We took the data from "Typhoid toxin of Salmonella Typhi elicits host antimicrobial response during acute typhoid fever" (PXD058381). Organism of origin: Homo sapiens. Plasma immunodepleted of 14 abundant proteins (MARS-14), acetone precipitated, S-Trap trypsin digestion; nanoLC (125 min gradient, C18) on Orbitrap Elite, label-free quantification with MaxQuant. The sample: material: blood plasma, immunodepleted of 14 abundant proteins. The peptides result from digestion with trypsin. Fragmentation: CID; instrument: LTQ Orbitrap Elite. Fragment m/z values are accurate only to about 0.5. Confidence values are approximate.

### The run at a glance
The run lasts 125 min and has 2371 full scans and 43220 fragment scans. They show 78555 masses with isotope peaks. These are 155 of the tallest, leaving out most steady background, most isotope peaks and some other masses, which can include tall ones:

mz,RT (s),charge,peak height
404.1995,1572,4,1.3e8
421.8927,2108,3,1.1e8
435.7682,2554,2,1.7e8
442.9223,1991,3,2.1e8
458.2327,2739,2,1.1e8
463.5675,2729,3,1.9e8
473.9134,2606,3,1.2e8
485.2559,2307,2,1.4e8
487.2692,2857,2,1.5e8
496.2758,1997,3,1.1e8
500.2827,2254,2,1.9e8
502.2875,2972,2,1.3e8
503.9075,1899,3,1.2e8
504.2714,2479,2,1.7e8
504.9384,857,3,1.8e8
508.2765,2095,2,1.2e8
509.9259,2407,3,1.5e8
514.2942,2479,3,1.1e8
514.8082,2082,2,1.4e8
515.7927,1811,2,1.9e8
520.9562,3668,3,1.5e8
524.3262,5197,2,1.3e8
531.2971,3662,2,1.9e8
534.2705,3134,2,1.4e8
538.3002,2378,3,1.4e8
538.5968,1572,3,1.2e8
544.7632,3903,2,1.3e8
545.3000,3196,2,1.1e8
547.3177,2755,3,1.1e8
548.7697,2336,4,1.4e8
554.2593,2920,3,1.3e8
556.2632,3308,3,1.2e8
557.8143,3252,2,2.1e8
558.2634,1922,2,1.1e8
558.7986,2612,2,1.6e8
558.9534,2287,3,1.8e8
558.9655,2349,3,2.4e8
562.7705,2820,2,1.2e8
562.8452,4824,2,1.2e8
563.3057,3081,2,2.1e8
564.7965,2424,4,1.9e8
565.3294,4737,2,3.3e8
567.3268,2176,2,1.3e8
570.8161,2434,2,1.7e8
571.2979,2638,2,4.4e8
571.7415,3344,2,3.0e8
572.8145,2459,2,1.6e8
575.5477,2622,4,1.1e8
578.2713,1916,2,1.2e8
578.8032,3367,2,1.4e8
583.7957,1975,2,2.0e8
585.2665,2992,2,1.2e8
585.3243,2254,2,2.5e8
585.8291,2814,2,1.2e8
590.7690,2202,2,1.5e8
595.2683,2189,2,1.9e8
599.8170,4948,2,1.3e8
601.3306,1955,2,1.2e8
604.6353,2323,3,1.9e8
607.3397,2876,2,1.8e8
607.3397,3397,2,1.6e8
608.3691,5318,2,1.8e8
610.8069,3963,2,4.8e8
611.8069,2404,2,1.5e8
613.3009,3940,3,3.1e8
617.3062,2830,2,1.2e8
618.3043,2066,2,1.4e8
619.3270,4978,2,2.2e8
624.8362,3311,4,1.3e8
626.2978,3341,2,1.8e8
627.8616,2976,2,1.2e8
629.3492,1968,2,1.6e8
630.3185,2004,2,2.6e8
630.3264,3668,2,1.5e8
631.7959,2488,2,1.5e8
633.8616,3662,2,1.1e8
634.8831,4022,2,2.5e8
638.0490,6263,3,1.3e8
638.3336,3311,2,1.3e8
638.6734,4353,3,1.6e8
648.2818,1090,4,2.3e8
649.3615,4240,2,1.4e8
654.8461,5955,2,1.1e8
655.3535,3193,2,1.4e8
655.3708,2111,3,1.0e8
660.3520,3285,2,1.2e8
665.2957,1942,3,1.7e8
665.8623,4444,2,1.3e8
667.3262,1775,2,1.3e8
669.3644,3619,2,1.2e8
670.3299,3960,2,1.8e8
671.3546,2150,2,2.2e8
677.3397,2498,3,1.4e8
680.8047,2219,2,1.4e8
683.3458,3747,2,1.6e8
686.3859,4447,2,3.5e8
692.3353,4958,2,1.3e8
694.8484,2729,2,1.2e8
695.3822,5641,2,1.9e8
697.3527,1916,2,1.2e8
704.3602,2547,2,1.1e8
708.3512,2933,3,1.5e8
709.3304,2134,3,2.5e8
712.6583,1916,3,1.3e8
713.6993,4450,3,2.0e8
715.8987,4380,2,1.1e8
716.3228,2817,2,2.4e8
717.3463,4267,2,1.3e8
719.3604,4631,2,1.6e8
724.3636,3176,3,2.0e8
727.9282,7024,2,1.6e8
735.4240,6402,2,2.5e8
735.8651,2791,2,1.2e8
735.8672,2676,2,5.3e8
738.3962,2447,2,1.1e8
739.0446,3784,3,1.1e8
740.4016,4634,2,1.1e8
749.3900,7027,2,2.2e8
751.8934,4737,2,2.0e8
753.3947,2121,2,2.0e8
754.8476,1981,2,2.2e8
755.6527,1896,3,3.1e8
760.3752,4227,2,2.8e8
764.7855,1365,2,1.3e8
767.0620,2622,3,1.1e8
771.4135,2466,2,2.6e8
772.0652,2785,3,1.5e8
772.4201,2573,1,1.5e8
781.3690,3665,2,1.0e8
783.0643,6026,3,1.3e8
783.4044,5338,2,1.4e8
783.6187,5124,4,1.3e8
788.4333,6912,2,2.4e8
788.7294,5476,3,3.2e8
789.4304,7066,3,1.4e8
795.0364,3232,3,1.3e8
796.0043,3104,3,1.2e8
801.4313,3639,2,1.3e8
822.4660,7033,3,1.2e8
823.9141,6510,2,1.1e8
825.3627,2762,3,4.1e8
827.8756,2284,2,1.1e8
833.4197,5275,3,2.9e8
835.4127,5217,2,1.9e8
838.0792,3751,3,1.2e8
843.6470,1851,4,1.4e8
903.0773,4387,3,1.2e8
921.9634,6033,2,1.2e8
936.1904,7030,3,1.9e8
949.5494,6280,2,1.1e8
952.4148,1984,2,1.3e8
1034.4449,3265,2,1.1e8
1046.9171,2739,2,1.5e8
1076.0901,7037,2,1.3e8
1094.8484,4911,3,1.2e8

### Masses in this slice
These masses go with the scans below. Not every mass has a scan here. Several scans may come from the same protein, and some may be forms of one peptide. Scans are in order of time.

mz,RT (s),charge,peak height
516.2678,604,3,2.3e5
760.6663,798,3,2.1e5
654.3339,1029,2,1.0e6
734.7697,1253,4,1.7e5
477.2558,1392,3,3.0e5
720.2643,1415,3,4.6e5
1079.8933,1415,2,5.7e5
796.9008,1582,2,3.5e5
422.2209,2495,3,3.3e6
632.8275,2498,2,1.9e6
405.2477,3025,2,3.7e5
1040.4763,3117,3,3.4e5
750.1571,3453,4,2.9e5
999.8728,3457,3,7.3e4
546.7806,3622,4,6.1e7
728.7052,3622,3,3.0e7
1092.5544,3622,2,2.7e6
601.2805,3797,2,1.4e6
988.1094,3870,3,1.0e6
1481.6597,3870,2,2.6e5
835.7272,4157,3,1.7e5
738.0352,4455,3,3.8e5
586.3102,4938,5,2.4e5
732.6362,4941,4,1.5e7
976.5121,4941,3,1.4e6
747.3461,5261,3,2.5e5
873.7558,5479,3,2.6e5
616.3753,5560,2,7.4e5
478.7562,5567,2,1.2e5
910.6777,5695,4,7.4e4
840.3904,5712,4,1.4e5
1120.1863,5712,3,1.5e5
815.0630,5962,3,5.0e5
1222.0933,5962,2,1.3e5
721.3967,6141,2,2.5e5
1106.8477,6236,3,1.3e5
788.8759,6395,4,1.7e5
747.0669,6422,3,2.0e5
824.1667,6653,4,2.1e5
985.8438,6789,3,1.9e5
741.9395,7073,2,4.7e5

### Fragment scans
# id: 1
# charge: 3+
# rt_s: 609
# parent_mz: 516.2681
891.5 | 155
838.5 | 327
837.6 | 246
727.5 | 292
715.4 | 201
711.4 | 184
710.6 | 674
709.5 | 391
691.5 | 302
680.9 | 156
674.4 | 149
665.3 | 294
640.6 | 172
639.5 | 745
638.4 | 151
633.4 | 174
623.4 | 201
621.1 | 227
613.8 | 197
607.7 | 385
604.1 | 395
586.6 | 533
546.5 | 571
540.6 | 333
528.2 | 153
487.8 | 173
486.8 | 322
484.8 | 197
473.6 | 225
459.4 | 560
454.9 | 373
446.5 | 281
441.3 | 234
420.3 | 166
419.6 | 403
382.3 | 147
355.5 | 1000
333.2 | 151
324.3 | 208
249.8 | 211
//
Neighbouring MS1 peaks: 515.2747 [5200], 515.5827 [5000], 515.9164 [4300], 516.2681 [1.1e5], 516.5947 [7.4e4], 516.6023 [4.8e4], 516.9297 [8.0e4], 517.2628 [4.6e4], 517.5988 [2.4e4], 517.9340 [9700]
Shortlist:
* E(-18.01)KAEAQAQYSAAVAK	20%
* EKAE(-18.01)AQAQYSAAVAK	20%
* other	60%
Ions assigned (top candidate): 459.4 [y5], 546.5 [y6], 709.5 [y7], 355.5 [y7++], 837.6 [y8], 419.6 [y8++], 454.9 [y9++], 639.5 [b6], 710.6 [b7], 838.5 [b8], 665.3 [b13++], 441.3 [y5-H2O], 891.5 [y9-NH3], 640.6 [b6 13C], 711.4 [b7 13C]

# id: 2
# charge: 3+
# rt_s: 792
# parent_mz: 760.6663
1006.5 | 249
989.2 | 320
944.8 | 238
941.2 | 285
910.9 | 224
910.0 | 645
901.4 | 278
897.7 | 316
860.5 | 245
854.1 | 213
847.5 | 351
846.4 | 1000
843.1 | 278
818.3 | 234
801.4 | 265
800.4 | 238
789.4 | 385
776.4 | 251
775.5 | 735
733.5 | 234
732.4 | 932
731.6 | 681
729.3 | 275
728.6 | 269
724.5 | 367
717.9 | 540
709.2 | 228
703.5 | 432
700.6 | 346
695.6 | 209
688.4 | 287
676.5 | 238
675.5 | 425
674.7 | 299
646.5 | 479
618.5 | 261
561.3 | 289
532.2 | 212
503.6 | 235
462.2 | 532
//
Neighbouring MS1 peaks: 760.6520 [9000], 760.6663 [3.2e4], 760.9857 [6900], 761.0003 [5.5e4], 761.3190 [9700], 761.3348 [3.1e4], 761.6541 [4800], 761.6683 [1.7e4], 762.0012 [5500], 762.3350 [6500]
Shortlist: unidentified

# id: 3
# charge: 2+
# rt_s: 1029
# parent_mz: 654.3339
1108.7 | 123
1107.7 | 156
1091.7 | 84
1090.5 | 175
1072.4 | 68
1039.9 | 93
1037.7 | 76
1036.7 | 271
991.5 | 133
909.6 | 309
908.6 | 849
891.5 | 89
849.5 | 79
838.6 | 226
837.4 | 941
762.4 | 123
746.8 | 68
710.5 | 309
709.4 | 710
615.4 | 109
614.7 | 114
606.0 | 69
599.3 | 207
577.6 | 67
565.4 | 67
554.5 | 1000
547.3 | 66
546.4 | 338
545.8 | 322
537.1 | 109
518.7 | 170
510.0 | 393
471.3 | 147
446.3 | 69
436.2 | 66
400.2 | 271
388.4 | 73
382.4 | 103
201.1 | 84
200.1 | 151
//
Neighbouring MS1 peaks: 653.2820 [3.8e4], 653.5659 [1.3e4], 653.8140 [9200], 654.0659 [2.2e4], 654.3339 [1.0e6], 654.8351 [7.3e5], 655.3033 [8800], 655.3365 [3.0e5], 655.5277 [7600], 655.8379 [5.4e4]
Shortlist:
* AEAQAQYSAAVAK	99%
Ions assigned: 388.4 [y4], 546.4 [y6], 709.4 [y7], 837.4 [y8], 908.6 [y9], 1036.7 [y10], 518.7 [y10++], 1107.7 [y11], 554.5 [y11++], 400.2 [b4], 471.3 [b5], 599.3 [b6], 762.4 [b7], 849.5 [b8], 991.5 [b10], 1090.5 [b11], 200.1 [y2-H2O], 891.5 [y9-NH3], 510.0 [y10-H2O++], 547.3 [y6 13C], 710.5 [y7 13C], 838.6 [y8 13C], 909.6 [y9 13C], 1037.7 [y10 13C], 1091.7 [b11 13C], 1108.7 [y11 13C]

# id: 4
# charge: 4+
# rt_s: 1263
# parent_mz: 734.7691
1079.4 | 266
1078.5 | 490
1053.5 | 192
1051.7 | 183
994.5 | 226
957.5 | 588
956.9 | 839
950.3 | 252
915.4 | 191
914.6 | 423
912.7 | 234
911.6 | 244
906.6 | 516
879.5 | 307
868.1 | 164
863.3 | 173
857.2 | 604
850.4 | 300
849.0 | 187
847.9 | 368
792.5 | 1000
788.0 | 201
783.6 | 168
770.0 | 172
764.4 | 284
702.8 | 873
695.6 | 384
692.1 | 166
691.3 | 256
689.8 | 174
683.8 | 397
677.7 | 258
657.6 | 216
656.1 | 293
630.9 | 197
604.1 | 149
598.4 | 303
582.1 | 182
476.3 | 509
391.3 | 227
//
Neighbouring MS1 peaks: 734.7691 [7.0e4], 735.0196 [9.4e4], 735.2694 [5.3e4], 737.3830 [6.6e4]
Shortlist:
* SLVC(+57.02)NGDSDC(+57.02)DEDSADEDRC(+57.02)EDSER as its M+1 isotope	75%
* SLVC(+57.02)N(+0.98)GDSDC(+57.02)DEDSADEDRC(+57.02)EDSER	15%
Ions assigned (top candidate): 391.3 [y3], 476.3 [y7++], 598.4 [y9++], 691.3 [y11++], 792.5 [y13++], 857.2 [y14++], 914.6 [y15++], 994.5 [y16++], 1051.7 [y17++], 879.5 [y22+++], 950.3 [y24+++]

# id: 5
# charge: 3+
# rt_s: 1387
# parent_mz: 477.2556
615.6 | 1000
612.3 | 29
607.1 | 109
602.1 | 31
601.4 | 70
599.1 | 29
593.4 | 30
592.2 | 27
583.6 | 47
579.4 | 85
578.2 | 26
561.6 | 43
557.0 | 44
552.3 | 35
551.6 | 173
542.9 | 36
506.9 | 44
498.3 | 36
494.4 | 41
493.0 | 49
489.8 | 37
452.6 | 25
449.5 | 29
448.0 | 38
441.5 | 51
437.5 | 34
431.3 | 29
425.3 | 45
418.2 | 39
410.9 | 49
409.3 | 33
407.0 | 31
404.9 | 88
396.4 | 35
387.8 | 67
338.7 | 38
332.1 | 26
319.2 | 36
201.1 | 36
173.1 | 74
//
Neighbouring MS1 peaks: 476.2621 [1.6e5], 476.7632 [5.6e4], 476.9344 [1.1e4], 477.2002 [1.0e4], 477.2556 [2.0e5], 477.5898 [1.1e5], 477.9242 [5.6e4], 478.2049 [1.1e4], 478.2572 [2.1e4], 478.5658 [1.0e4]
Shortlist:
* SIQNNVREAVSGR	99%
Ions assigned: 319.2 [y3], 418.2 [y4], 551.6 [y10++], 615.6 [y11++], 201.1 [b2], 607.1 [y11-NH3++], 173.1 [a2], 404.9 [y11-H2O+++ or y11-NH3+++]

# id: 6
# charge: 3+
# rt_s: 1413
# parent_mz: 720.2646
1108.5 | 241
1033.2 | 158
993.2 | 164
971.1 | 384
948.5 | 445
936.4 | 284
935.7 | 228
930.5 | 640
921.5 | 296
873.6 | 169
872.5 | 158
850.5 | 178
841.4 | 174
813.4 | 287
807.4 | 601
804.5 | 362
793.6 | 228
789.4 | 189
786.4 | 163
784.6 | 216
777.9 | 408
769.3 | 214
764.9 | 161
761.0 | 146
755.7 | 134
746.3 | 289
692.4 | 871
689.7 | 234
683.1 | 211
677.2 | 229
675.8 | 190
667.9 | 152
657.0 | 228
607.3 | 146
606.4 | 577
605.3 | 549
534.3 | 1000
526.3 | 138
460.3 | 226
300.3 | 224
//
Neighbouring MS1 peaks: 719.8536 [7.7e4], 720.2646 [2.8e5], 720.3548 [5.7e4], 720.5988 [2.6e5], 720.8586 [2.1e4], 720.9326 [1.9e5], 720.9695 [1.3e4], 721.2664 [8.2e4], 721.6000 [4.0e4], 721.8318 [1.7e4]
Shortlist:
* SLVC(+57.02)NGDSDC(+57.02)DEDSADEDR	99%
Ions assigned: 534.3 [y4], 605.3 [y5], 692.4 [y6], 807.4 [y7], 936.4 [y8], 526.3 [y9++], 606.4 [y10++], 764.9 [y13++], 793.6 [y14++], 850.5 [y15++], 930.5 [y16++], 300.3 [b3], 460.3 [b4], 746.3 [b7], 948.5 [b9], 1108.5 [b10], 677.2 [b12++], 777.9 [b14++], 813.4 [b15++], 935.7 [b17++], 993.2 [b18++], 789.4 [y7-H2O], 841.4 [y15-H2O++], 921.5 [y16-H2O++], 667.9 [b12-H2O++], 804.5 [b15-H2O++]

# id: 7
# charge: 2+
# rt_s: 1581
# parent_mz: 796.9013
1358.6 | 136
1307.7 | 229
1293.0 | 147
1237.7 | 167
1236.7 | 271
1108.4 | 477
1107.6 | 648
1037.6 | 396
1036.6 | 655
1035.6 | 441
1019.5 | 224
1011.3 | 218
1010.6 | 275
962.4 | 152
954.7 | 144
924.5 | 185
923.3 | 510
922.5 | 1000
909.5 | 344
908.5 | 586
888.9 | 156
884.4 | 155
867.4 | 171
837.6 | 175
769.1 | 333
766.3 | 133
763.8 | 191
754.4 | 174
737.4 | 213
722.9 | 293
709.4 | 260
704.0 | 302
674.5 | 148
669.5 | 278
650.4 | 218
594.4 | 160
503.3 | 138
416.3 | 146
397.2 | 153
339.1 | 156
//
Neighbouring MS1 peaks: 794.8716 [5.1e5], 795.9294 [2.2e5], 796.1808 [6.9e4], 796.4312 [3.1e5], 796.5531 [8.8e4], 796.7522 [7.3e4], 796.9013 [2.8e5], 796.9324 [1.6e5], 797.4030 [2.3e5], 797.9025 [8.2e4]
Relative to scan 3, the neutral mass is about 285.13 Da heavier. Shared peaks include that scan's y7, y8, y9, y10 and y11. Moved by the same mass: that scan's b6 to 884.4 (b8 here).
Shortlist:
* (+27.99)-EKAEAQAQYSAAVAK	80%
* EK(+27.99)AEAQAQYSAAVAK	5%
* other	15%
Ions assigned (top candidate): 709.4 [y7], 837.6 [y8], 908.5 [y9], 1036.6 [y10], 1107.6 [y11], 1236.7 [y12], 1307.7 [y13], 884.4 [b8], 339.1 [b3-H2O], 867.4 [b8-NH3], 1358.6 [b13-NH3], 1019.5 [y10-NH3 or a9], 909.5 [y9 13C], 1037.6 [y10 13C], 1237.7 [y12 13C]

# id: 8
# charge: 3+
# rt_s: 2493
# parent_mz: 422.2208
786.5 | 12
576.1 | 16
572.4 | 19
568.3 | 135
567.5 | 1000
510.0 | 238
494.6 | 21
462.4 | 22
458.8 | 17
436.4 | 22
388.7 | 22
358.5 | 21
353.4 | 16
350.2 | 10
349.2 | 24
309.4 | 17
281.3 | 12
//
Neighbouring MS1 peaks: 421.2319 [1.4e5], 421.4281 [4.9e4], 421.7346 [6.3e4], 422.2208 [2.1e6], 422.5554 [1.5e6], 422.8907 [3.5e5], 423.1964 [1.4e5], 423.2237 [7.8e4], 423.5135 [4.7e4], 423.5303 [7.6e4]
Shortlist:
* MN(+0.98)FRPGVLSSR	90%
Ions assigned: 349.2 [y3], 462.4 [y4], 358.5 [y7++], 436.4 [y8++], 510.0 [y9++], 567.5 [y10++]

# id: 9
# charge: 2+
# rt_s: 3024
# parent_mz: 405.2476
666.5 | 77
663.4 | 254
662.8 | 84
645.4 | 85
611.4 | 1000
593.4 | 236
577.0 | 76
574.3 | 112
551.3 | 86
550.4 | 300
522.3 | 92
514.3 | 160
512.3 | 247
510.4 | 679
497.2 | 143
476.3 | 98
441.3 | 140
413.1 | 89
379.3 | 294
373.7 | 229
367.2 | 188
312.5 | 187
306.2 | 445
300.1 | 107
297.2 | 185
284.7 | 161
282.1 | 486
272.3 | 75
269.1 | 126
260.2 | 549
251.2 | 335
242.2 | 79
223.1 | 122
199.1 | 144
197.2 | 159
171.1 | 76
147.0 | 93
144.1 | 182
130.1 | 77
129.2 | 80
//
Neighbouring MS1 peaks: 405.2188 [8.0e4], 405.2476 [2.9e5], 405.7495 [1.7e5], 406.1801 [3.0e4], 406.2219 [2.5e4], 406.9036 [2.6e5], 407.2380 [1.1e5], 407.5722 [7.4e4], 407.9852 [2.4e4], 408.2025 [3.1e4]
Shortlist:
* (+27.99)-GLTLHLK	90%
Ions assigned: 147.0 [y1], 260.2 [y2], 510.4 [y4], 611.4 [y5], 306.2 [y5++], 199.1 [b2], 300.1 [b3], 550.4 [b5], 663.4 [b6], 129.2 [y1-H2O], 242.2 [y2-H2O], 379.3 [y3-H2O], 282.1 [b3-H2O], 645.4 [b6-H2O], 171.1 [a2], 272.3 [a3], 522.3 [a5], 551.3 [b5 13C]

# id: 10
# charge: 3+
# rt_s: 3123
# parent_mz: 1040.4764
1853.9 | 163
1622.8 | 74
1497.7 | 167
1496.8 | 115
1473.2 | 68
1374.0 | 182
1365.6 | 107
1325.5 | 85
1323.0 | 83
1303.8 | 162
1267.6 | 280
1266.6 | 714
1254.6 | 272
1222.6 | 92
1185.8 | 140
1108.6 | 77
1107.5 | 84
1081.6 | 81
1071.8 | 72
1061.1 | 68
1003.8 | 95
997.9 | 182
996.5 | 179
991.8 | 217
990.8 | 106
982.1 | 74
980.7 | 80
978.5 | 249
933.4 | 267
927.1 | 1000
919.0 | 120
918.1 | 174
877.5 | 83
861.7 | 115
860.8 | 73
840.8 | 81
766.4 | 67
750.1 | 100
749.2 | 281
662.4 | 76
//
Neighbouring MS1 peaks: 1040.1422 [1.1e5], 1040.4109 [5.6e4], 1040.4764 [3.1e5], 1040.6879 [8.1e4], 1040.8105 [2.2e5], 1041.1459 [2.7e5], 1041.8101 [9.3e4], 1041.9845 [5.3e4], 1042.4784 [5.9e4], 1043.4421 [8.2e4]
Shortlist:
* RSVAVYGQYGGQPC(+57.02)VGN(+0.98)AFETQSC(+57.02)EPTR	60%
* RSVAVYGQYGGQPC(+57.02)VGNAFETQSC(+57.02)EPTR as its M+1 isotope	15%
* other	25%
Ions assigned (top candidate): 662.4 [y5], 749.2 [y6], 877.5 [y7], 978.5 [y8], 1107.5 [y9], 1254.6 [y10], 1325.5 [y11], 1497.7 [y13], 1853.9 [y16], 927.1 [y16++], 991.8 [y17++], 1222.6 [y22++], 861.7 [b8], 1081.6 [b10], 1266.6 [b12], 1622.8 [b15], 840.8 [b16++], 933.4 [b18++], 1071.8 [b20++], 1374.0 [b25++], 750.1 [y6 13C], 1267.6 [b12 13C]

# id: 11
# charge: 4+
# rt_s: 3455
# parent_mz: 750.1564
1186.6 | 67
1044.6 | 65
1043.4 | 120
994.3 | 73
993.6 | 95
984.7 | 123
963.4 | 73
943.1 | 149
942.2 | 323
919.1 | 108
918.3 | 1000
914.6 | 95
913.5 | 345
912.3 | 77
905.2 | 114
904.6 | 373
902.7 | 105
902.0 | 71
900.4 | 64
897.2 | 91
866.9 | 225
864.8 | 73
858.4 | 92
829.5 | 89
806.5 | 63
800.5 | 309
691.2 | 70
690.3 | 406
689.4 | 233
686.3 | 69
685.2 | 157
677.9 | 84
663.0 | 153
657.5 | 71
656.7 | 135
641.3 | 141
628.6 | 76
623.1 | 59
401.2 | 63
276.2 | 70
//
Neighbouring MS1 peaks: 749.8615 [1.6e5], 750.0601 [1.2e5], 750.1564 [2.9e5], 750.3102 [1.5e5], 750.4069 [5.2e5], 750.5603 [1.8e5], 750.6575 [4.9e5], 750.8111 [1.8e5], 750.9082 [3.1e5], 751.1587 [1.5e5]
Shortlist:
* FKPTLSQQQKSPEQQETVLDGNLIIR	99%
Ions assigned: 401.2 [y3], 685.2 [y6], 800.5 [y7], 913.5 [y8], 690.3 [y18+++], 276.2 [b2], 1186.6 [b10], 993.6 [b17++], 663.0 [b17+++], 1043.4 [b18++], 904.6 [b24+++], 942.2 [b25+++], 912.3 [b8-H2O], 984.7 [b17-H2O++], 686.3 [y6 13C], 914.6 [y8 13C]

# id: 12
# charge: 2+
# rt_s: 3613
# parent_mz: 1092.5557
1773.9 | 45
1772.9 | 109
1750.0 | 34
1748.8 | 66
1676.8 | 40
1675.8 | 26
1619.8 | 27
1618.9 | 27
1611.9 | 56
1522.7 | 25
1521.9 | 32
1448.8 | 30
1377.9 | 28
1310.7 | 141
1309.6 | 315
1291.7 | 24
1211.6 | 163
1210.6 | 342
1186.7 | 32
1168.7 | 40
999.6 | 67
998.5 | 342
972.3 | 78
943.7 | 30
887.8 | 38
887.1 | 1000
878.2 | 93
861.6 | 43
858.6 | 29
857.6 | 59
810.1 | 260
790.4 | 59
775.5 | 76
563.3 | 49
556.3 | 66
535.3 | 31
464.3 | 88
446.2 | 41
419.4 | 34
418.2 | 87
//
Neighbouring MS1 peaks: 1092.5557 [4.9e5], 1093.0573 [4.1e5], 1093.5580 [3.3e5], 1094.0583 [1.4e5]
Shortlist:
* QLGLPGPPDVPDHAAYHPFR	99%
Ions assigned: 556.3 [y4], 790.4 [y6], 861.6 [y7], 998.5 [y8], 1210.6 [y10], 1309.6 [y11], 1521.9 [y13], 1618.9 [y14], 810.1 [y14++], 1675.8 [y15], 1772.9 [y16], 887.1 [y16++], 943.7 [y17++], 972.3 [y18++], 1186.7 [b12], 1291.7 [y11-H2O], 878.2 [y16-H2O++], 857.6 [b9-H2O], 1168.7 [b12-H2O], 1448.8 [b15-NH3], 1611.9 [b16-NH3], 1748.8 [b17-NH3], 999.6 [y8 13C], 1211.6 [y10 13C], 1310.7 [y11 13C], 1522.7 [y13 13C], 1619.8 [y14 13C], 1750.0 [b17-NH3 13C], 1773.9 [y16 13C]

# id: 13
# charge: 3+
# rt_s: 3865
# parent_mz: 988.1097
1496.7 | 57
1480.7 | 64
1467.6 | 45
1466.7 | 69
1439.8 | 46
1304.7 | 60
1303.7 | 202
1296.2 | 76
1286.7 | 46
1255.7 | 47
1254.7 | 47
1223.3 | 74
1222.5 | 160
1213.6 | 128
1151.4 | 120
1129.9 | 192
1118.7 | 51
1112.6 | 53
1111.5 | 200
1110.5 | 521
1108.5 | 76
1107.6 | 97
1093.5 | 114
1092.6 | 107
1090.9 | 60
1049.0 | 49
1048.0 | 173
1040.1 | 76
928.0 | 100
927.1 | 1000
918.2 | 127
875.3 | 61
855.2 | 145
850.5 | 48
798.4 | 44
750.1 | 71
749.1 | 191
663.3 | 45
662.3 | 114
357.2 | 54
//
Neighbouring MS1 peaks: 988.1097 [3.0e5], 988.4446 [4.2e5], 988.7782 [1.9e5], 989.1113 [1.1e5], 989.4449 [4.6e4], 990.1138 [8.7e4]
Shortlist:
* SVAVYGQYGGQPC(+57.02)VGNAFETQSC(+57.02)EPTR	99%
Ions assigned: 662.3 [y5], 1107.6 [y9], 1254.7 [y10], 1439.8 [y12], 1496.7 [y13], 749.1 [y13++], 798.4 [y14++], 927.1 [y16++], 1048.0 [y19++], 1129.9 [y20++], 1303.7 [y23++], 357.2 [b4], 1110.5 [b11], 1466.7 [b14], 855.2 [b17++], 1151.4 [b22++], 918.2 [y16-H2O++], 850.5 [b8-H2O], 1092.6 [b11-H2O], 1093.5 [b11-NH3], 1286.7 [b24-H2O++], 1222.5 [y22++ or b23-H2O++], 1108.5 [y9 13C], 1111.5 [b11 13C], 1467.6 [b14 13C]

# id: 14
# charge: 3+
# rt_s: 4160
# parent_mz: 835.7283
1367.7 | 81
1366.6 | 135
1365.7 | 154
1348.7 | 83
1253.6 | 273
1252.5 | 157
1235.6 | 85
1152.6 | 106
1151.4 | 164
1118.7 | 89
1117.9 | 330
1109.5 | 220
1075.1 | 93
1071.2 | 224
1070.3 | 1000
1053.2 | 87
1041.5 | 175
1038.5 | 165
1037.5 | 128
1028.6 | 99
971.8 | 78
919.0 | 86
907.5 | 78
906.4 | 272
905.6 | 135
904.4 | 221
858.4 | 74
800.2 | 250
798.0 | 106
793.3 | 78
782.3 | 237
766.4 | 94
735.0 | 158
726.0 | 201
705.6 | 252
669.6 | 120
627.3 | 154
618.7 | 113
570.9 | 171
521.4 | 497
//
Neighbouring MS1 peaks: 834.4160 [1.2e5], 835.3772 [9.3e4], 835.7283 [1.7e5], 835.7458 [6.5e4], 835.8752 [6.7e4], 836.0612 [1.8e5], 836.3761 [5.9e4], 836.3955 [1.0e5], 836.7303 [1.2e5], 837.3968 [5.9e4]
Shortlist:
* (+27.99)-DQTIRFDHVITNMNNNYEPR	80%
* other	20%
Ions assigned: 906.4 [y7], 1037.5 [y8], 1151.4 [y9], 1252.5 [y10], 1365.7 [y11], 904.4 [b7], 1041.5 [b8], 521.4 [b8++], 570.9 [b9++], 1253.6 [b10], 735.0 [b12++], 971.8 [b16++], 1053.2 [b17++], 726.0 [b12-H2O++], 627.3 [b10++ or y10++], 1117.9 [y18++ or b18++], 1235.6 [b10-H2O or y10-NH3], 907.5 [y7 13C], 1152.6 [y9 13C], 1366.6 [y11 13C]

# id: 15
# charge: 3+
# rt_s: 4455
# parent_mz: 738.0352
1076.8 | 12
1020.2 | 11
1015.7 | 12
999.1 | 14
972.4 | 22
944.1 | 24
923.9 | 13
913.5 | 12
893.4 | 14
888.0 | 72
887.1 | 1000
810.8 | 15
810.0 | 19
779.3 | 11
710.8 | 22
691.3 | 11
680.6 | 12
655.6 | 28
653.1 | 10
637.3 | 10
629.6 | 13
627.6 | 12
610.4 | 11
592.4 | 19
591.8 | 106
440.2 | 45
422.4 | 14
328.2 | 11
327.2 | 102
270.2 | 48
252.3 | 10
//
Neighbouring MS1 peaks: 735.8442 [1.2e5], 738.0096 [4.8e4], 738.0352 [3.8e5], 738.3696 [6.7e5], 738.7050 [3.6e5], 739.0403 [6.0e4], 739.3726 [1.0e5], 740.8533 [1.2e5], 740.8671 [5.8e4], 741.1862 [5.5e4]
Shortlist:
* (+27.99)-QLGLPGPPDVPDHAAYHPFR	40%
* other	60%
Ions assigned: 655.6 [y11++], 887.1 [y16++], 591.8 [y16+++], 972.4 [y18++], 270.2 [b2], 327.2 [b3], 440.2 [b4]

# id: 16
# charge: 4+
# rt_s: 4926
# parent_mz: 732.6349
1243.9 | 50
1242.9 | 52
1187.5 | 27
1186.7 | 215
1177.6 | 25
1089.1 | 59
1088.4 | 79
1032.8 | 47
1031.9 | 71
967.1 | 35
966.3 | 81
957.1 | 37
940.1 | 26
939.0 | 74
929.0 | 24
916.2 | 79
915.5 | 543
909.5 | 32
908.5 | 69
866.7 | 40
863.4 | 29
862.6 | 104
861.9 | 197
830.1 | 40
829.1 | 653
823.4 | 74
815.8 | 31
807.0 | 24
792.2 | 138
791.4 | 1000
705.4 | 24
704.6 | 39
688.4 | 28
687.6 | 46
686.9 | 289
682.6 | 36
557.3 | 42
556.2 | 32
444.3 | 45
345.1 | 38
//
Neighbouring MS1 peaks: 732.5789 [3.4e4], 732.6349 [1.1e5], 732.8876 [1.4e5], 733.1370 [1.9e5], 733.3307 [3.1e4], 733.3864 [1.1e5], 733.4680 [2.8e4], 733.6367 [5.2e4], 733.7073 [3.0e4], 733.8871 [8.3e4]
Shortlist:
* IAC(+57.02)VLPVLMDGIQSHPQKPFYTVGEK	90%
Ions assigned: 908.5 [y16++], 966.3 [y17++], 1031.9 [y18++], 1088.4 [y19++], 791.4 [y21+++], 1242.9 [y22++], 829.1 [y22+++], 861.9 [y23+++], 915.5 [y24+++], 345.1 [b3], 444.3 [b4], 557.3 [b5]

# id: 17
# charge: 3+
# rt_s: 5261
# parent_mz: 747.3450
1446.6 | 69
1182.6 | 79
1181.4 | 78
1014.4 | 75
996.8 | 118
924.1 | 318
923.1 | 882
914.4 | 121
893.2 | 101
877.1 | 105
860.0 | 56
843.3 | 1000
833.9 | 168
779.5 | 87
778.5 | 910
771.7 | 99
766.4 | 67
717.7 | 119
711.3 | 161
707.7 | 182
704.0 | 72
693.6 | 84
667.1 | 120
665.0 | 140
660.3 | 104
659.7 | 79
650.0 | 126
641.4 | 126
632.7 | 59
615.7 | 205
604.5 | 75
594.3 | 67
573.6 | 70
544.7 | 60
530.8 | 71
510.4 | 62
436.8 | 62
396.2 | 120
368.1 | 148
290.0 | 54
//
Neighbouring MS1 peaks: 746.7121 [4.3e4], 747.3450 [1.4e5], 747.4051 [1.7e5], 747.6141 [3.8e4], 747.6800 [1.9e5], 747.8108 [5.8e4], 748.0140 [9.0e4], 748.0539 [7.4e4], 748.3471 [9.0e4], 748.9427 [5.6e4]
Shortlist:
* (+27.99)-YGFC(+57.02)EAADQFHVLDEVRR	40%
* other	60%
Ions assigned: 650.0 [y10++], 707.7 [y11++], 778.5 [y13++], 843.3 [y14++], 923.1 [y15++], 615.7 [y15+++], 996.8 [y16++], 665.0 [y16+++], 396.2 [b3], 833.9 [y14-H2O++], 368.1 [a3]

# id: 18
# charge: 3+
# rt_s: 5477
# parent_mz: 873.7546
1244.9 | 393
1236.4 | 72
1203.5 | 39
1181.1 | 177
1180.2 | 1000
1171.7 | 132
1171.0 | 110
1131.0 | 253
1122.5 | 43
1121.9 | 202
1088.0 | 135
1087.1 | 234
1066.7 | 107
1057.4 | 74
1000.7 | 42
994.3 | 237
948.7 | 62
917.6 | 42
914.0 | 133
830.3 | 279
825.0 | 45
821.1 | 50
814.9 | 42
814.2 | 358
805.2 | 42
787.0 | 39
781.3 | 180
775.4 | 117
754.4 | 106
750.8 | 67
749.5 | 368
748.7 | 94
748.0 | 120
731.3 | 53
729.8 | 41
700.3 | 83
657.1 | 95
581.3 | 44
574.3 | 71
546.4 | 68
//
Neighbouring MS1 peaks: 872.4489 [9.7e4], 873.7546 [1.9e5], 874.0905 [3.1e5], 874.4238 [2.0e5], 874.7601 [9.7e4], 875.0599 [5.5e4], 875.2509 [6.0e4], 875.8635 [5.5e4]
Shortlist:
* ERRLDYQEGPPGVEISC(+57.02)WSVEL	90%
Ions assigned: 1122.5 [y9], 574.3 [b9++], 700.3 [b12++], 749.5 [b13++], 814.2 [b14++], 914.0 [b16++], 994.3 [b17++], 1087.1 [b18++], 754.4 [b19+++], 1180.2 [b20++], 1244.9 [b21++], 830.3 [b21+++], 775.4 [y6-H2O], 1203.5 [y10-H2O], 1171.0 [b20-H2O++], 1121.9 [b19-H2O++ or b19-NH3++]

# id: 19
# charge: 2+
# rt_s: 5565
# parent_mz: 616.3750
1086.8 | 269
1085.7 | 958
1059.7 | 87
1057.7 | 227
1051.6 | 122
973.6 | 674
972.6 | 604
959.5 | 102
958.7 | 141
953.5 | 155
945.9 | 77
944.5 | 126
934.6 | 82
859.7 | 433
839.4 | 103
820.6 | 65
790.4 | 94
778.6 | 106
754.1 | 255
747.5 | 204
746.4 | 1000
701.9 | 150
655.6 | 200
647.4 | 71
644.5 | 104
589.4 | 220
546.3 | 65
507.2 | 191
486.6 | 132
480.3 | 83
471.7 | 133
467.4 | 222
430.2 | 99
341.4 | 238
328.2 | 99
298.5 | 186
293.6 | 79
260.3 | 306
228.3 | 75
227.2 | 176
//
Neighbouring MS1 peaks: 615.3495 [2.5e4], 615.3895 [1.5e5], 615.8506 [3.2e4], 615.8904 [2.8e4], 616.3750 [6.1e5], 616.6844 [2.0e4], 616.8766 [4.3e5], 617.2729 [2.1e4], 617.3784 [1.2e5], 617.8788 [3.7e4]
Shortlist:
* (+27.99)-RLGVYELLLK	75%
* other	25%
Ions assigned: 260.3 [y2], 486.6 [y4], 778.6 [y6], 934.6 [y8], 298.5 [b2], 746.4 [b6], 859.7 [b7], 972.6 [b8], 1085.7 [b9], 1057.7 [a9], 747.5 [b6 13C], 1086.8 [b9 13C]

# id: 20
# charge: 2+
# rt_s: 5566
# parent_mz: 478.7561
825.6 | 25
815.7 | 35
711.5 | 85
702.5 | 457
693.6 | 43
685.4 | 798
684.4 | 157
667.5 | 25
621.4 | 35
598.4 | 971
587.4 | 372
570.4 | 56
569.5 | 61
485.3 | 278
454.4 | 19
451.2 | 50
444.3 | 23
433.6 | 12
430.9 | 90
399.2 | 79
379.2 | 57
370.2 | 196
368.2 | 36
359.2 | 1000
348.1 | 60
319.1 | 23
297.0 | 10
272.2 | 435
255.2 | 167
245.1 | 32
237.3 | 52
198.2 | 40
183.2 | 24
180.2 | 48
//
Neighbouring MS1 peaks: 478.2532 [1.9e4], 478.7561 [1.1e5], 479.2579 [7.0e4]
Shortlist:
* (+27.99)-ILDDLSPR	90%
Ions assigned: 272.2 [y2], 359.2 [y3], 587.4 [y5], 702.5 [y6], 255.2 [b2], 370.2 [b3], 485.3 [b4], 598.4 [b5], 685.4 [b6], 454.4 [y4-H2O], 569.5 [y5-H2O], 684.4 [y6-H2O], 399.2 [y7-H2O++], 667.5 [b6-H2O]

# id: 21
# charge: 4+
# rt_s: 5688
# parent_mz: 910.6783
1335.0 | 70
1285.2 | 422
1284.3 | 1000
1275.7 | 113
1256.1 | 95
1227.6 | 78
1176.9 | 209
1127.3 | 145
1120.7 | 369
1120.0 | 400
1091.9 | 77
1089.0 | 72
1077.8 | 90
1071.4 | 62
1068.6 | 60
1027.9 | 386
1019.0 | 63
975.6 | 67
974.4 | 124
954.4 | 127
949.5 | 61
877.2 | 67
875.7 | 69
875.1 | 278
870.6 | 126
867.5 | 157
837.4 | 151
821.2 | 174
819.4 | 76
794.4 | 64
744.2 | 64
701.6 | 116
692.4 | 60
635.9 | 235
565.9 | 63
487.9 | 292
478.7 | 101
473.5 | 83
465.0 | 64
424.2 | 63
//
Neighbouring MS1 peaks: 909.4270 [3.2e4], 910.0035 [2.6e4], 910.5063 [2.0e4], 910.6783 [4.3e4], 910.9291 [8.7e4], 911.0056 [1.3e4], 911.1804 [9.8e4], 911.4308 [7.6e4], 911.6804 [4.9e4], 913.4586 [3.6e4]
Shortlist:
* (+27.99)-DTDRFSSHVGGTLGQFYQEVLWGSPAASDDGRR	35%
* other	65%
Ions assigned: 424.2 [y8++], 744.2 [y14++], 954.4 [y17++], 1027.9 [y18++], 1091.9 [y19++], 1120.0 [y20++], 1176.9 [y21++], 1227.6 [y22++], 1284.3 [y24++], 837.4 [b7], 974.4 [b8], 487.9 [b8++], 565.9 [b10++], 701.6 [b13++], 867.5 [b16++], 1077.8 [b19++], 1127.3 [b20++], 870.6 [b23+++], 1071.4 [y11-NH3], 819.4 [b7-H2O], 1068.6 [b19-H2O++], 975.6 [b8 13C]

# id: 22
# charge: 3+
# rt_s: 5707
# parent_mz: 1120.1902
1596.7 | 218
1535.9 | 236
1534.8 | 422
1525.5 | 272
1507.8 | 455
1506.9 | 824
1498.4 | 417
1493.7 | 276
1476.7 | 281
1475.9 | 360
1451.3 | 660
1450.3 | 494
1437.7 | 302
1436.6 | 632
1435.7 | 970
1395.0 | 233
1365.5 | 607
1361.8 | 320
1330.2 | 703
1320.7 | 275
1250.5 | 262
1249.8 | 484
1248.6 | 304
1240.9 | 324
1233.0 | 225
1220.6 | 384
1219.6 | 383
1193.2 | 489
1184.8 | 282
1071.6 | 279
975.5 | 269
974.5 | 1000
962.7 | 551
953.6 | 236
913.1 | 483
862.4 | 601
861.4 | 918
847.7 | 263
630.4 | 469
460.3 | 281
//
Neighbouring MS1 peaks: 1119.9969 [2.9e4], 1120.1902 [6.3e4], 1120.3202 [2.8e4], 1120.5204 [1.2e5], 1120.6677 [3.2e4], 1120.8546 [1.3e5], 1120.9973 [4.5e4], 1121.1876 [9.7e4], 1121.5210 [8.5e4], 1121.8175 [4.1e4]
Shortlist:
* IPVVPHNEC(+57.02)SEVMSNMVSENMLC(+57.02)AGILGDR	90%
Ions assigned: 460.3 [y4], 630.4 [y6], 861.4 [y8], 974.5 [y9], 1219.6 [y11], 1435.7 [y13], 1534.8 [y14], 1475.9 [y26++], 1525.5 [y27++], 1361.8 [b12], 847.7 [b15++], 913.1 [b16++], 962.7 [b17++], 1193.2 [b21++], 1249.8 [b22++], 1365.5 [b24++], 1450.3 [b26++], 1506.9 [b27++], 953.6 [b17-H2O++], 1320.7 [b23-H2O++], 862.4 [y8 13C], 975.5 [y9 13C], 1436.6 [y13 13C], 1535.9 [y14 13C]

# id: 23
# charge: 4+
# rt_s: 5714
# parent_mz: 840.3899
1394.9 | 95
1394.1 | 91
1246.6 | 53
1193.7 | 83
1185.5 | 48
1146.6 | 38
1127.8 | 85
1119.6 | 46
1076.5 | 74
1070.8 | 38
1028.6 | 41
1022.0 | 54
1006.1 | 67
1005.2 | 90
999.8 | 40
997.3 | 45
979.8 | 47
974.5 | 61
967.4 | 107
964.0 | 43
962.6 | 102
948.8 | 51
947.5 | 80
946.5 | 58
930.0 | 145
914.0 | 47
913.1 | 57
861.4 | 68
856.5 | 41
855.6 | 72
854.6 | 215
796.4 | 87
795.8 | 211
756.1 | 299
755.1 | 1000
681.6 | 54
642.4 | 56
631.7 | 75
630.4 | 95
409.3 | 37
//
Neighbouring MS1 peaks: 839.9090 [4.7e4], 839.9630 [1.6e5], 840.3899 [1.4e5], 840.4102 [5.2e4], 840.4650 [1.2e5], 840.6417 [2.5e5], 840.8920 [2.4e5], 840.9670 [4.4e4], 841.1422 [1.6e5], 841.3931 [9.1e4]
Same neutral mass as scan 22, in a different charge state and at about the same time. Shared peaks include scan 22's b16++, b17++, y6, y8 and y9.
Shortlist:
* IPVVPHNEC(+57.02)SEVMSNMVSENMLC(+57.02)AGILGDR	90%
Ions assigned: 630.4 [y6], 861.4 [y8], 974.5 [y9], 999.8 [y18++], 409.3 [b4], 631.7 [b11++], 913.1 [b16++], 962.6 [b17++], 1127.8 [b20++], 1394.1 [b25++], 1028.6 [b9-H2O]

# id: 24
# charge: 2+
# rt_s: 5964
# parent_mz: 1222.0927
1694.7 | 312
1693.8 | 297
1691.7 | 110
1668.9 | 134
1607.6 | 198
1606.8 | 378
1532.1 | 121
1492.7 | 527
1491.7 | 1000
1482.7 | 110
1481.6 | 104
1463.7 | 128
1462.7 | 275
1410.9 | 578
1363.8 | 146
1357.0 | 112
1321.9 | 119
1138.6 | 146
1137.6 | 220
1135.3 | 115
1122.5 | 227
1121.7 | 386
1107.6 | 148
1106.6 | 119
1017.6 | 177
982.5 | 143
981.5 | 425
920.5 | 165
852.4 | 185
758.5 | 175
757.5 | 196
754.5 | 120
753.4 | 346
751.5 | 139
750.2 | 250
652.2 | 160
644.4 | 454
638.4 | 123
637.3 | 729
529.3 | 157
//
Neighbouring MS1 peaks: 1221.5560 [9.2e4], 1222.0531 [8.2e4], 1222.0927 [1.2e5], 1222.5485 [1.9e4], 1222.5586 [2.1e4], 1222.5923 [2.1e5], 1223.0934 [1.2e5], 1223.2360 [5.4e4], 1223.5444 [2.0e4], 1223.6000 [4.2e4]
Shortlist:
* (+27.99)-QGPVNLLSDPEQGVEVTGQYER	90%
Ions assigned: 652.2 [y5], 753.4 [y6], 852.4 [y7], 981.5 [y8], 1137.6 [y10], 1491.7 [y13], 1606.8 [y14], 1693.8 [y15], 1017.6 [y18++], 637.3 [b6], 1462.7 [b14], 1106.6 [y20-H2O++], 638.4 [b6 13C], 754.5 [y6 13C], 982.5 [y8 13C], 1138.6 [y10 13C], 1463.7 [b14 13C], 1492.7 [y13 13C], 1607.6 [y14 13C], 1694.7 [y15 13C]

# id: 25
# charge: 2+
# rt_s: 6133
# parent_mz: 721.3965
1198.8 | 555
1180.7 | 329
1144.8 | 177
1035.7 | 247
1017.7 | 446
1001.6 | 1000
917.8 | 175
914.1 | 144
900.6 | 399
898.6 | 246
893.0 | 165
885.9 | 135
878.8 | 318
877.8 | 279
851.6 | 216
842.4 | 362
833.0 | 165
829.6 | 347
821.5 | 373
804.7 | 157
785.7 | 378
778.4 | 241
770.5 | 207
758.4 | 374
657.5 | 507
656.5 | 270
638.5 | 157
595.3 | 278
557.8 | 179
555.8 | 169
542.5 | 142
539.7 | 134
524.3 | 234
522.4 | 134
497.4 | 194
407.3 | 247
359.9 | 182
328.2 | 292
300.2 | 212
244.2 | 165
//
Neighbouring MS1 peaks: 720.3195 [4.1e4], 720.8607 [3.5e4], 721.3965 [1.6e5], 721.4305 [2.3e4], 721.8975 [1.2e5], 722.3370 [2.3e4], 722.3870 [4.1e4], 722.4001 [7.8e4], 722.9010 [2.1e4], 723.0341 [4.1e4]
Shortlist:
* (+27.99)-WILTAAHTLYPK	70%
* (+27.99)-WILTAAHTIYPK	15%
Ions assigned (top candidate): 244.2 [y2], 407.3 [y3], 758.4 [y6], 829.6 [y7], 900.6 [y8], 1001.6 [y9], 557.8 [y10++], 328.2 [b2], 542.5 [b4], 821.5 [b7], 1035.7 [b9], 1198.8 [b10], 524.3 [b4-H2O], 595.3 [b5-H2O], 1017.7 [b9-H2O], 1180.7 [b10-H2O], 300.2 [a2], 656.5 [a6]

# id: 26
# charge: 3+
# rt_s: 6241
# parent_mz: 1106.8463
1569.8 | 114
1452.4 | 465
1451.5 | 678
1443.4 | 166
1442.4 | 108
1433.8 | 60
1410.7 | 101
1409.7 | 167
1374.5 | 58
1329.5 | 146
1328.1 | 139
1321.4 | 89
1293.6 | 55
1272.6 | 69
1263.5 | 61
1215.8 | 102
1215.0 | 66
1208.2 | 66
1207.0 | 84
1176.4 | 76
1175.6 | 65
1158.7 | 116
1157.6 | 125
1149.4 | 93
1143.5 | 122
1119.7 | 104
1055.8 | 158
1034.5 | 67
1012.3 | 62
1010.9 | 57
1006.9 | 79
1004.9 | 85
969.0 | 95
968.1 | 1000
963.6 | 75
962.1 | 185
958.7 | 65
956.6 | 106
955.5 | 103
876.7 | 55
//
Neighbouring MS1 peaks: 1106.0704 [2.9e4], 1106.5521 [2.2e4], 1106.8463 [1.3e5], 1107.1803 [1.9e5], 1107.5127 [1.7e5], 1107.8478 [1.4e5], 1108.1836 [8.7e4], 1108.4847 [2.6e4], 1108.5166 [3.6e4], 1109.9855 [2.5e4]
Shortlist:
* (+27.99)-FLEPFDIDDHQQVHC(+57.02)PYDQLQIYANGK	35%
* other	65%
Ions assigned: 1034.5 [y9], 1409.7 [y12], 1569.8 [y13], 1157.6 [y19++], 1215.0 [y20++], 1329.5 [y22++], 1451.5 [y24++], 1010.9 [y25+++], 955.5 [b15++], 1143.5 [b18++], 1207.0 [b19++], 1328.1 [b21++], 958.7 [y16-H2O++], 1442.4 [y24-H2O++], 1149.4 [y10 or y19-NH3++], 1410.7 [y12 13C]

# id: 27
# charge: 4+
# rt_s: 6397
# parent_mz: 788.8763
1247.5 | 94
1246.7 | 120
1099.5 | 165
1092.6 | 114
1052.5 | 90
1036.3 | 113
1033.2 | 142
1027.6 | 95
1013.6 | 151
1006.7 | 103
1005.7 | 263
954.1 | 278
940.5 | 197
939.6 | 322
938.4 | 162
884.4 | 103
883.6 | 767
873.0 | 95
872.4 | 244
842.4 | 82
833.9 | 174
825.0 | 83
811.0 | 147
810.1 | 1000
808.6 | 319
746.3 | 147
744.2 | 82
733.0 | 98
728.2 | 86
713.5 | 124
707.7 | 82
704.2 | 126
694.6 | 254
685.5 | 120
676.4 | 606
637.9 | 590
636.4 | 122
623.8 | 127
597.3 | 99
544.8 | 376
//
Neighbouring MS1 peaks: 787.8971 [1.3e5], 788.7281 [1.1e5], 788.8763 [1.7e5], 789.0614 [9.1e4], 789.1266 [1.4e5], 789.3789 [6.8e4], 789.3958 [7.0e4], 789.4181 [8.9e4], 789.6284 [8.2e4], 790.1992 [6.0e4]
Shortlist:
* (+27.99)-FSSHVGGTLGQFYQEVLWGSPAASDDGRR	20%
* FS(+27.99)SHVGGTLGQFYQEVLWGSPAASDDGRR	5%
* FSS(+27.99)HVGGTLGQFYQEVLWGSPAASDDGRR	5%
* other	70%
Ions assigned (top candidate): 544.8 [y11++], 637.9 [y12++], 694.6 [y13++], 744.2 [y14++], 808.6 [y15++], 872.4 [y16++], 954.1 [y17++], 636.4 [y17+++], 1027.6 [y18++], 728.2 [y19+++], 1099.5 [b11], 623.8 [b12++], 833.9 [b15++], 883.6 [b16++], 1033.2 [b18++], 825.0 [b15-H2O++], 1052.5 [b19-H2O++], 1246.7 [b12 or y23-H2O++]

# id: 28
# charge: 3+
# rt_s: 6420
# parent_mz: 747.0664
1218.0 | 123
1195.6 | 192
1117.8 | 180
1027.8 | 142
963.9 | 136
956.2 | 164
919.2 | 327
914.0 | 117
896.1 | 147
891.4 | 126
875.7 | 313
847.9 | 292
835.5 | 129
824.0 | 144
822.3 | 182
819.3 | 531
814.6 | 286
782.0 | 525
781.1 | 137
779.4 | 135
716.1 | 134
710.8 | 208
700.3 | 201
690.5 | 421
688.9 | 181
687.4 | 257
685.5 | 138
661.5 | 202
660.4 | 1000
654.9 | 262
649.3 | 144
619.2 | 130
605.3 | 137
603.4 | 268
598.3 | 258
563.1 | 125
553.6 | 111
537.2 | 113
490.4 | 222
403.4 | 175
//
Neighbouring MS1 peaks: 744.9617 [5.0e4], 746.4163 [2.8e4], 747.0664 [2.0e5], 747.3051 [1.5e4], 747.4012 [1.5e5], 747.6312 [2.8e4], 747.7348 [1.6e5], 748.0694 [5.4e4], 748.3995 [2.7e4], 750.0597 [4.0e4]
Shortlist:
* (+27.99)-SLALGTFAHTPALASLGLSNNR	30%
* S(+27.99)LALGTFAHTPALASLGLSNNR	5%
* other	65%
Ions assigned (top candidate): 403.4 [y3], 490.4 [y4], 603.4 [y5], 660.4 [y6], 914.0 [y18++], 563.1 [b11++], 1195.6 [b12], 654.9 [b13++], 690.5 [b14++], 819.3 [b17++], 875.7 [b18++], 919.2 [b19++], 661.5 [y6 13C]

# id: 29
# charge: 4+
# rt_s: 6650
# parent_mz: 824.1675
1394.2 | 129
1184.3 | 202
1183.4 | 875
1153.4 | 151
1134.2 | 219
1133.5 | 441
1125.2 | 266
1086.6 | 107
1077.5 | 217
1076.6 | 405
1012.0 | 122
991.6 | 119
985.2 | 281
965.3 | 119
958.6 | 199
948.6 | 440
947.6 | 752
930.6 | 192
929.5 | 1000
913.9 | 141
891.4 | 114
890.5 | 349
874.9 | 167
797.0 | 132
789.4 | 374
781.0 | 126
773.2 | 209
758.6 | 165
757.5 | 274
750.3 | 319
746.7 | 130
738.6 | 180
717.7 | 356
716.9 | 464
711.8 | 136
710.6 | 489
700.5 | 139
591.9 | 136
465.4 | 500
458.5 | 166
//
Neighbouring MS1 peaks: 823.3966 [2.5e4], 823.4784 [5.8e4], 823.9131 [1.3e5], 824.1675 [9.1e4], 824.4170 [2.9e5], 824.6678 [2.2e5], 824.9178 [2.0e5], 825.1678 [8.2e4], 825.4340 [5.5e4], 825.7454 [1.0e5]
Shortlist: none found

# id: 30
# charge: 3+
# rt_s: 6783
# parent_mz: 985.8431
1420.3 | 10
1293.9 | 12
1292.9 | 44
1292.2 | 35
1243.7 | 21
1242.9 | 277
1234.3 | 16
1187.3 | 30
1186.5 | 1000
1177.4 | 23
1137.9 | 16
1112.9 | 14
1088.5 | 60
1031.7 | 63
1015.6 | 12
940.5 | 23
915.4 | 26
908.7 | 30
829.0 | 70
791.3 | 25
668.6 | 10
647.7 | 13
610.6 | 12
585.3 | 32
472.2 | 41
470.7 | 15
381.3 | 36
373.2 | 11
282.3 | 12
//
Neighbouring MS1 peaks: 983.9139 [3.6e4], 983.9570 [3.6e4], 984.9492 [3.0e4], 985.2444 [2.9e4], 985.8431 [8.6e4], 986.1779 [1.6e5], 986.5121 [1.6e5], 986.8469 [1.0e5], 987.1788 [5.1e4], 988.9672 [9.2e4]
Shortlist:
* (+27.99)-IAC(+57.02)VLPVLMDGIQSHPQKPFYTVGEK	40%
* other	60%
Ions assigned: 940.5 [y8], 908.7 [y16++], 1031.7 [y18++], 1088.5 [y19++], 1186.5 [y21++], 791.3 [y21+++], 1242.9 [y22++], 829.0 [y22+++], 1292.2 [y23++], 915.4 [y24+++], 373.2 [b3], 472.2 [b4], 585.3 [b5]

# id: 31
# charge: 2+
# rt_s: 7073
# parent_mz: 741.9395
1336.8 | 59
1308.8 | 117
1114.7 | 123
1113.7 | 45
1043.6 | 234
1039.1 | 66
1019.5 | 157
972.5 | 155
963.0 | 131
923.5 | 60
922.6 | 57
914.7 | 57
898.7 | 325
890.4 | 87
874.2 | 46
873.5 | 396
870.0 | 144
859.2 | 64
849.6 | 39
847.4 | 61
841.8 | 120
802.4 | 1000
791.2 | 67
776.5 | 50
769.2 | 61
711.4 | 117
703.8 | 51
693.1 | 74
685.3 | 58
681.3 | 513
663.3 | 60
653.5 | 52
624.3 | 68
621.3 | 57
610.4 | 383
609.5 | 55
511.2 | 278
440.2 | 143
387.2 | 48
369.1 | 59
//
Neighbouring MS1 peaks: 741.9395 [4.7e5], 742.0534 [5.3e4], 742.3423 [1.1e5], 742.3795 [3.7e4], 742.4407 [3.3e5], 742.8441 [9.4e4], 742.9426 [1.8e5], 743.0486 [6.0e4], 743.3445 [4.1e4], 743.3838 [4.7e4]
Shortlist:
* (+27.99)-NLIAAVAPGAFLGLK	40%
* other	60%
Ions assigned: 802.4 [y8], 873.5 [y9], 972.5 [y10], 1043.6 [y11], 1114.7 [y12], 369.1 [b3], 440.2 [b4], 511.2 [b5], 610.4 [b6], 681.3 [b7], 1336.8 [b14], 663.3 [b7-H2O], 653.5 [a7], 1308.8 [a14]

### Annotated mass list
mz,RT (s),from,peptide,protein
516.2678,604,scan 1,E(-18.01)KAEAQAQYSAAVAK (only a guess),"ITIH4, if the peptide is right"
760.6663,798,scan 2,unlabelled,-
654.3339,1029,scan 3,AEAQAQYSAAVAK,ITIH4
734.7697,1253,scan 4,SLVC(+57.02)NGDSDC(+57.02)DEDSADEDRC(+57.02)EDSER as its M+1 isotope (modification uncertain),C7
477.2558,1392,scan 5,SIQNNVREAVSGR,ITIH4
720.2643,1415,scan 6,SLVC(+57.02)NGDSDC(+57.02)DEDSADEDR,C7
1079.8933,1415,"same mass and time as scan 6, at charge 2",SLVC(+57.02)NGDSDC(+57.02)DEDSADEDR,C7
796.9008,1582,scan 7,(+27.99)-EKAEAQAQYSAAVAK (site uncertain),ITIH4
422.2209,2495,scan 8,MN(+0.98)FRPGVLSSR,ITIH4
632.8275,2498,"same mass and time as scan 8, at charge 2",MN(+0.98)FRPGVLSSR,ITIH4
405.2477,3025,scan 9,(+27.99)-GLTLHLK,C1R
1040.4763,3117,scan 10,RSVAVYGQYGGQPC(+57.02)VGN(+0.98)AFETQSC(+57.02)EPTR (uncertain),"C7, if the peptide is right"
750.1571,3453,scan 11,FKPTLSQQQKSPEQQETVLDGNLIIR,ITIH4
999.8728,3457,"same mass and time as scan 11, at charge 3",FKPTLSQQQKSPEQQETVLDGNLIIR,ITIH4
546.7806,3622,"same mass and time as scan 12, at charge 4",QLGLPGPPDVPDHAAYHPFR,ITIH4
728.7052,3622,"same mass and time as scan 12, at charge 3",QLGLPGPPDVPDHAAYHPFR,ITIH4
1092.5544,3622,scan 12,QLGLPGPPDVPDHAAYHPFR,ITIH4
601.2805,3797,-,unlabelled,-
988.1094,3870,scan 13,SVAVYGQYGGQPC(+57.02)VGNAFETQSC(+57.02)EPTR,C7
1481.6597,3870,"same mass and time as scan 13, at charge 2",SVAVYGQYGGQPC(+57.02)VGNAFETQSC(+57.02)EPTR,C7
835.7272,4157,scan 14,(+27.99)-DQTIRFDHVITNMNNNYEPR (uncertain),"C1QB, if the peptide is right"
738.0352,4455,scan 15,(+27.99)-QLGLPGPPDVPDHAAYHPFR (only a guess),"ITIH4, if the peptide is right"
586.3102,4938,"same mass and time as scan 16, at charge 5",IAC(+57.02)VLPVLMDGIQSHPQKPFYTVGEK,C7
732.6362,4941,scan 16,IAC(+57.02)VLPVLMDGIQSHPQKPFYTVGEK,C7
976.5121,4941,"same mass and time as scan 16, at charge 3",IAC(+57.02)VLPVLMDGIQSHPQKPFYTVGEK,C7
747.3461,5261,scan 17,(+27.99)-YGFC(+57.02)EAADQFHVLDEVRR (only a guess),"C8G, if the peptide is right"
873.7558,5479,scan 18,ERRLDYQEGPPGVEISC(+57.02)WSVEL,ITIH4
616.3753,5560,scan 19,(+27.99)-RLGVYELLLK (uncertain),"ITIH4, if the peptide is right"
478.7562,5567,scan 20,(+27.99)-ILDDLSPR,ITIH4
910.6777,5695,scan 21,(+27.99)-DTDRFSSHVGGTLGQFYQEVLWGSPAASDDGRR (only a guess),"ITIH4, if the peptide is right"
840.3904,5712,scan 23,IPVVPHNEC(+57.02)SEVMSNMVSENMLC(+57.02)AGILGDR,PROC
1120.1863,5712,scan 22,IPVVPHNEC(+57.02)SEVMSNMVSENMLC(+57.02)AGILGDR,PROC
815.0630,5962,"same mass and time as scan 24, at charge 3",(+27.99)-QGPVNLLSDPEQGVEVTGQYER,ITIH4
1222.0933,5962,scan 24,(+27.99)-QGPVNLLSDPEQGVEVTGQYER,ITIH4
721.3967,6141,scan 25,(+27.99)-WILTAAHTLYPK (I or L uncertain),C1R (or a close relative)
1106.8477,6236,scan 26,(+27.99)-FLEPFDIDDHQQVHC(+57.02)PYDQLQIYANGK (only a guess),"C1R, if the peptide is right"
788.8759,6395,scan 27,(+27.99)-FSSHVGGTLGQFYQEVLWGSPAASDDGRR (only a guess),"ITIH4, if the peptide is right"
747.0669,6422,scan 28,(+27.99)-SLALGTFAHTPALASLGLSNNR (only a guess),"IGFALS, if the peptide is right"
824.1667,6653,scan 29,unlabelled,-
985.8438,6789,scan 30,(+27.99)-IAC(+57.02)VLPVLMDGIQSHPQKPFYTVGEK (only a guess),"C7, if the peptide is right"
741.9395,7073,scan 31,(+27.99)-NLIAAVAPGAFLGLK (only a guess),"IGFALS, if the peptide is right"

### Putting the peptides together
- Scans 3, 5, 7, 8, 11, 12, 18, 20 and 24: 9 peptides of Inter-alpha-trypsin inhibitor heavy chain H4 (ITIH4, Q14624). These scans cover residues 97-111, 215-240, 300-307, 397-409, 658-688, 754-775 and 909-930 of its 930 residues. Scans 1, 15, 19, 21 and 27 may belong here too.
- Scans 4, 6, 13 and 16: 4 peptides of Complement component C7 (C7, P10643). These scans cover residues 51-77, 100-124 and 629-654 of its 843 residues. Scans 10 and 30 may belong here too.
- Scans 9 and 25: 2 peptides of Complement C1r subcomponent (C1R, P00736). These scans cover residues 229-235 and 496-507 of its 705 residues. 1 of the peptides could also come from a close relative. Scan 26 may belong here too.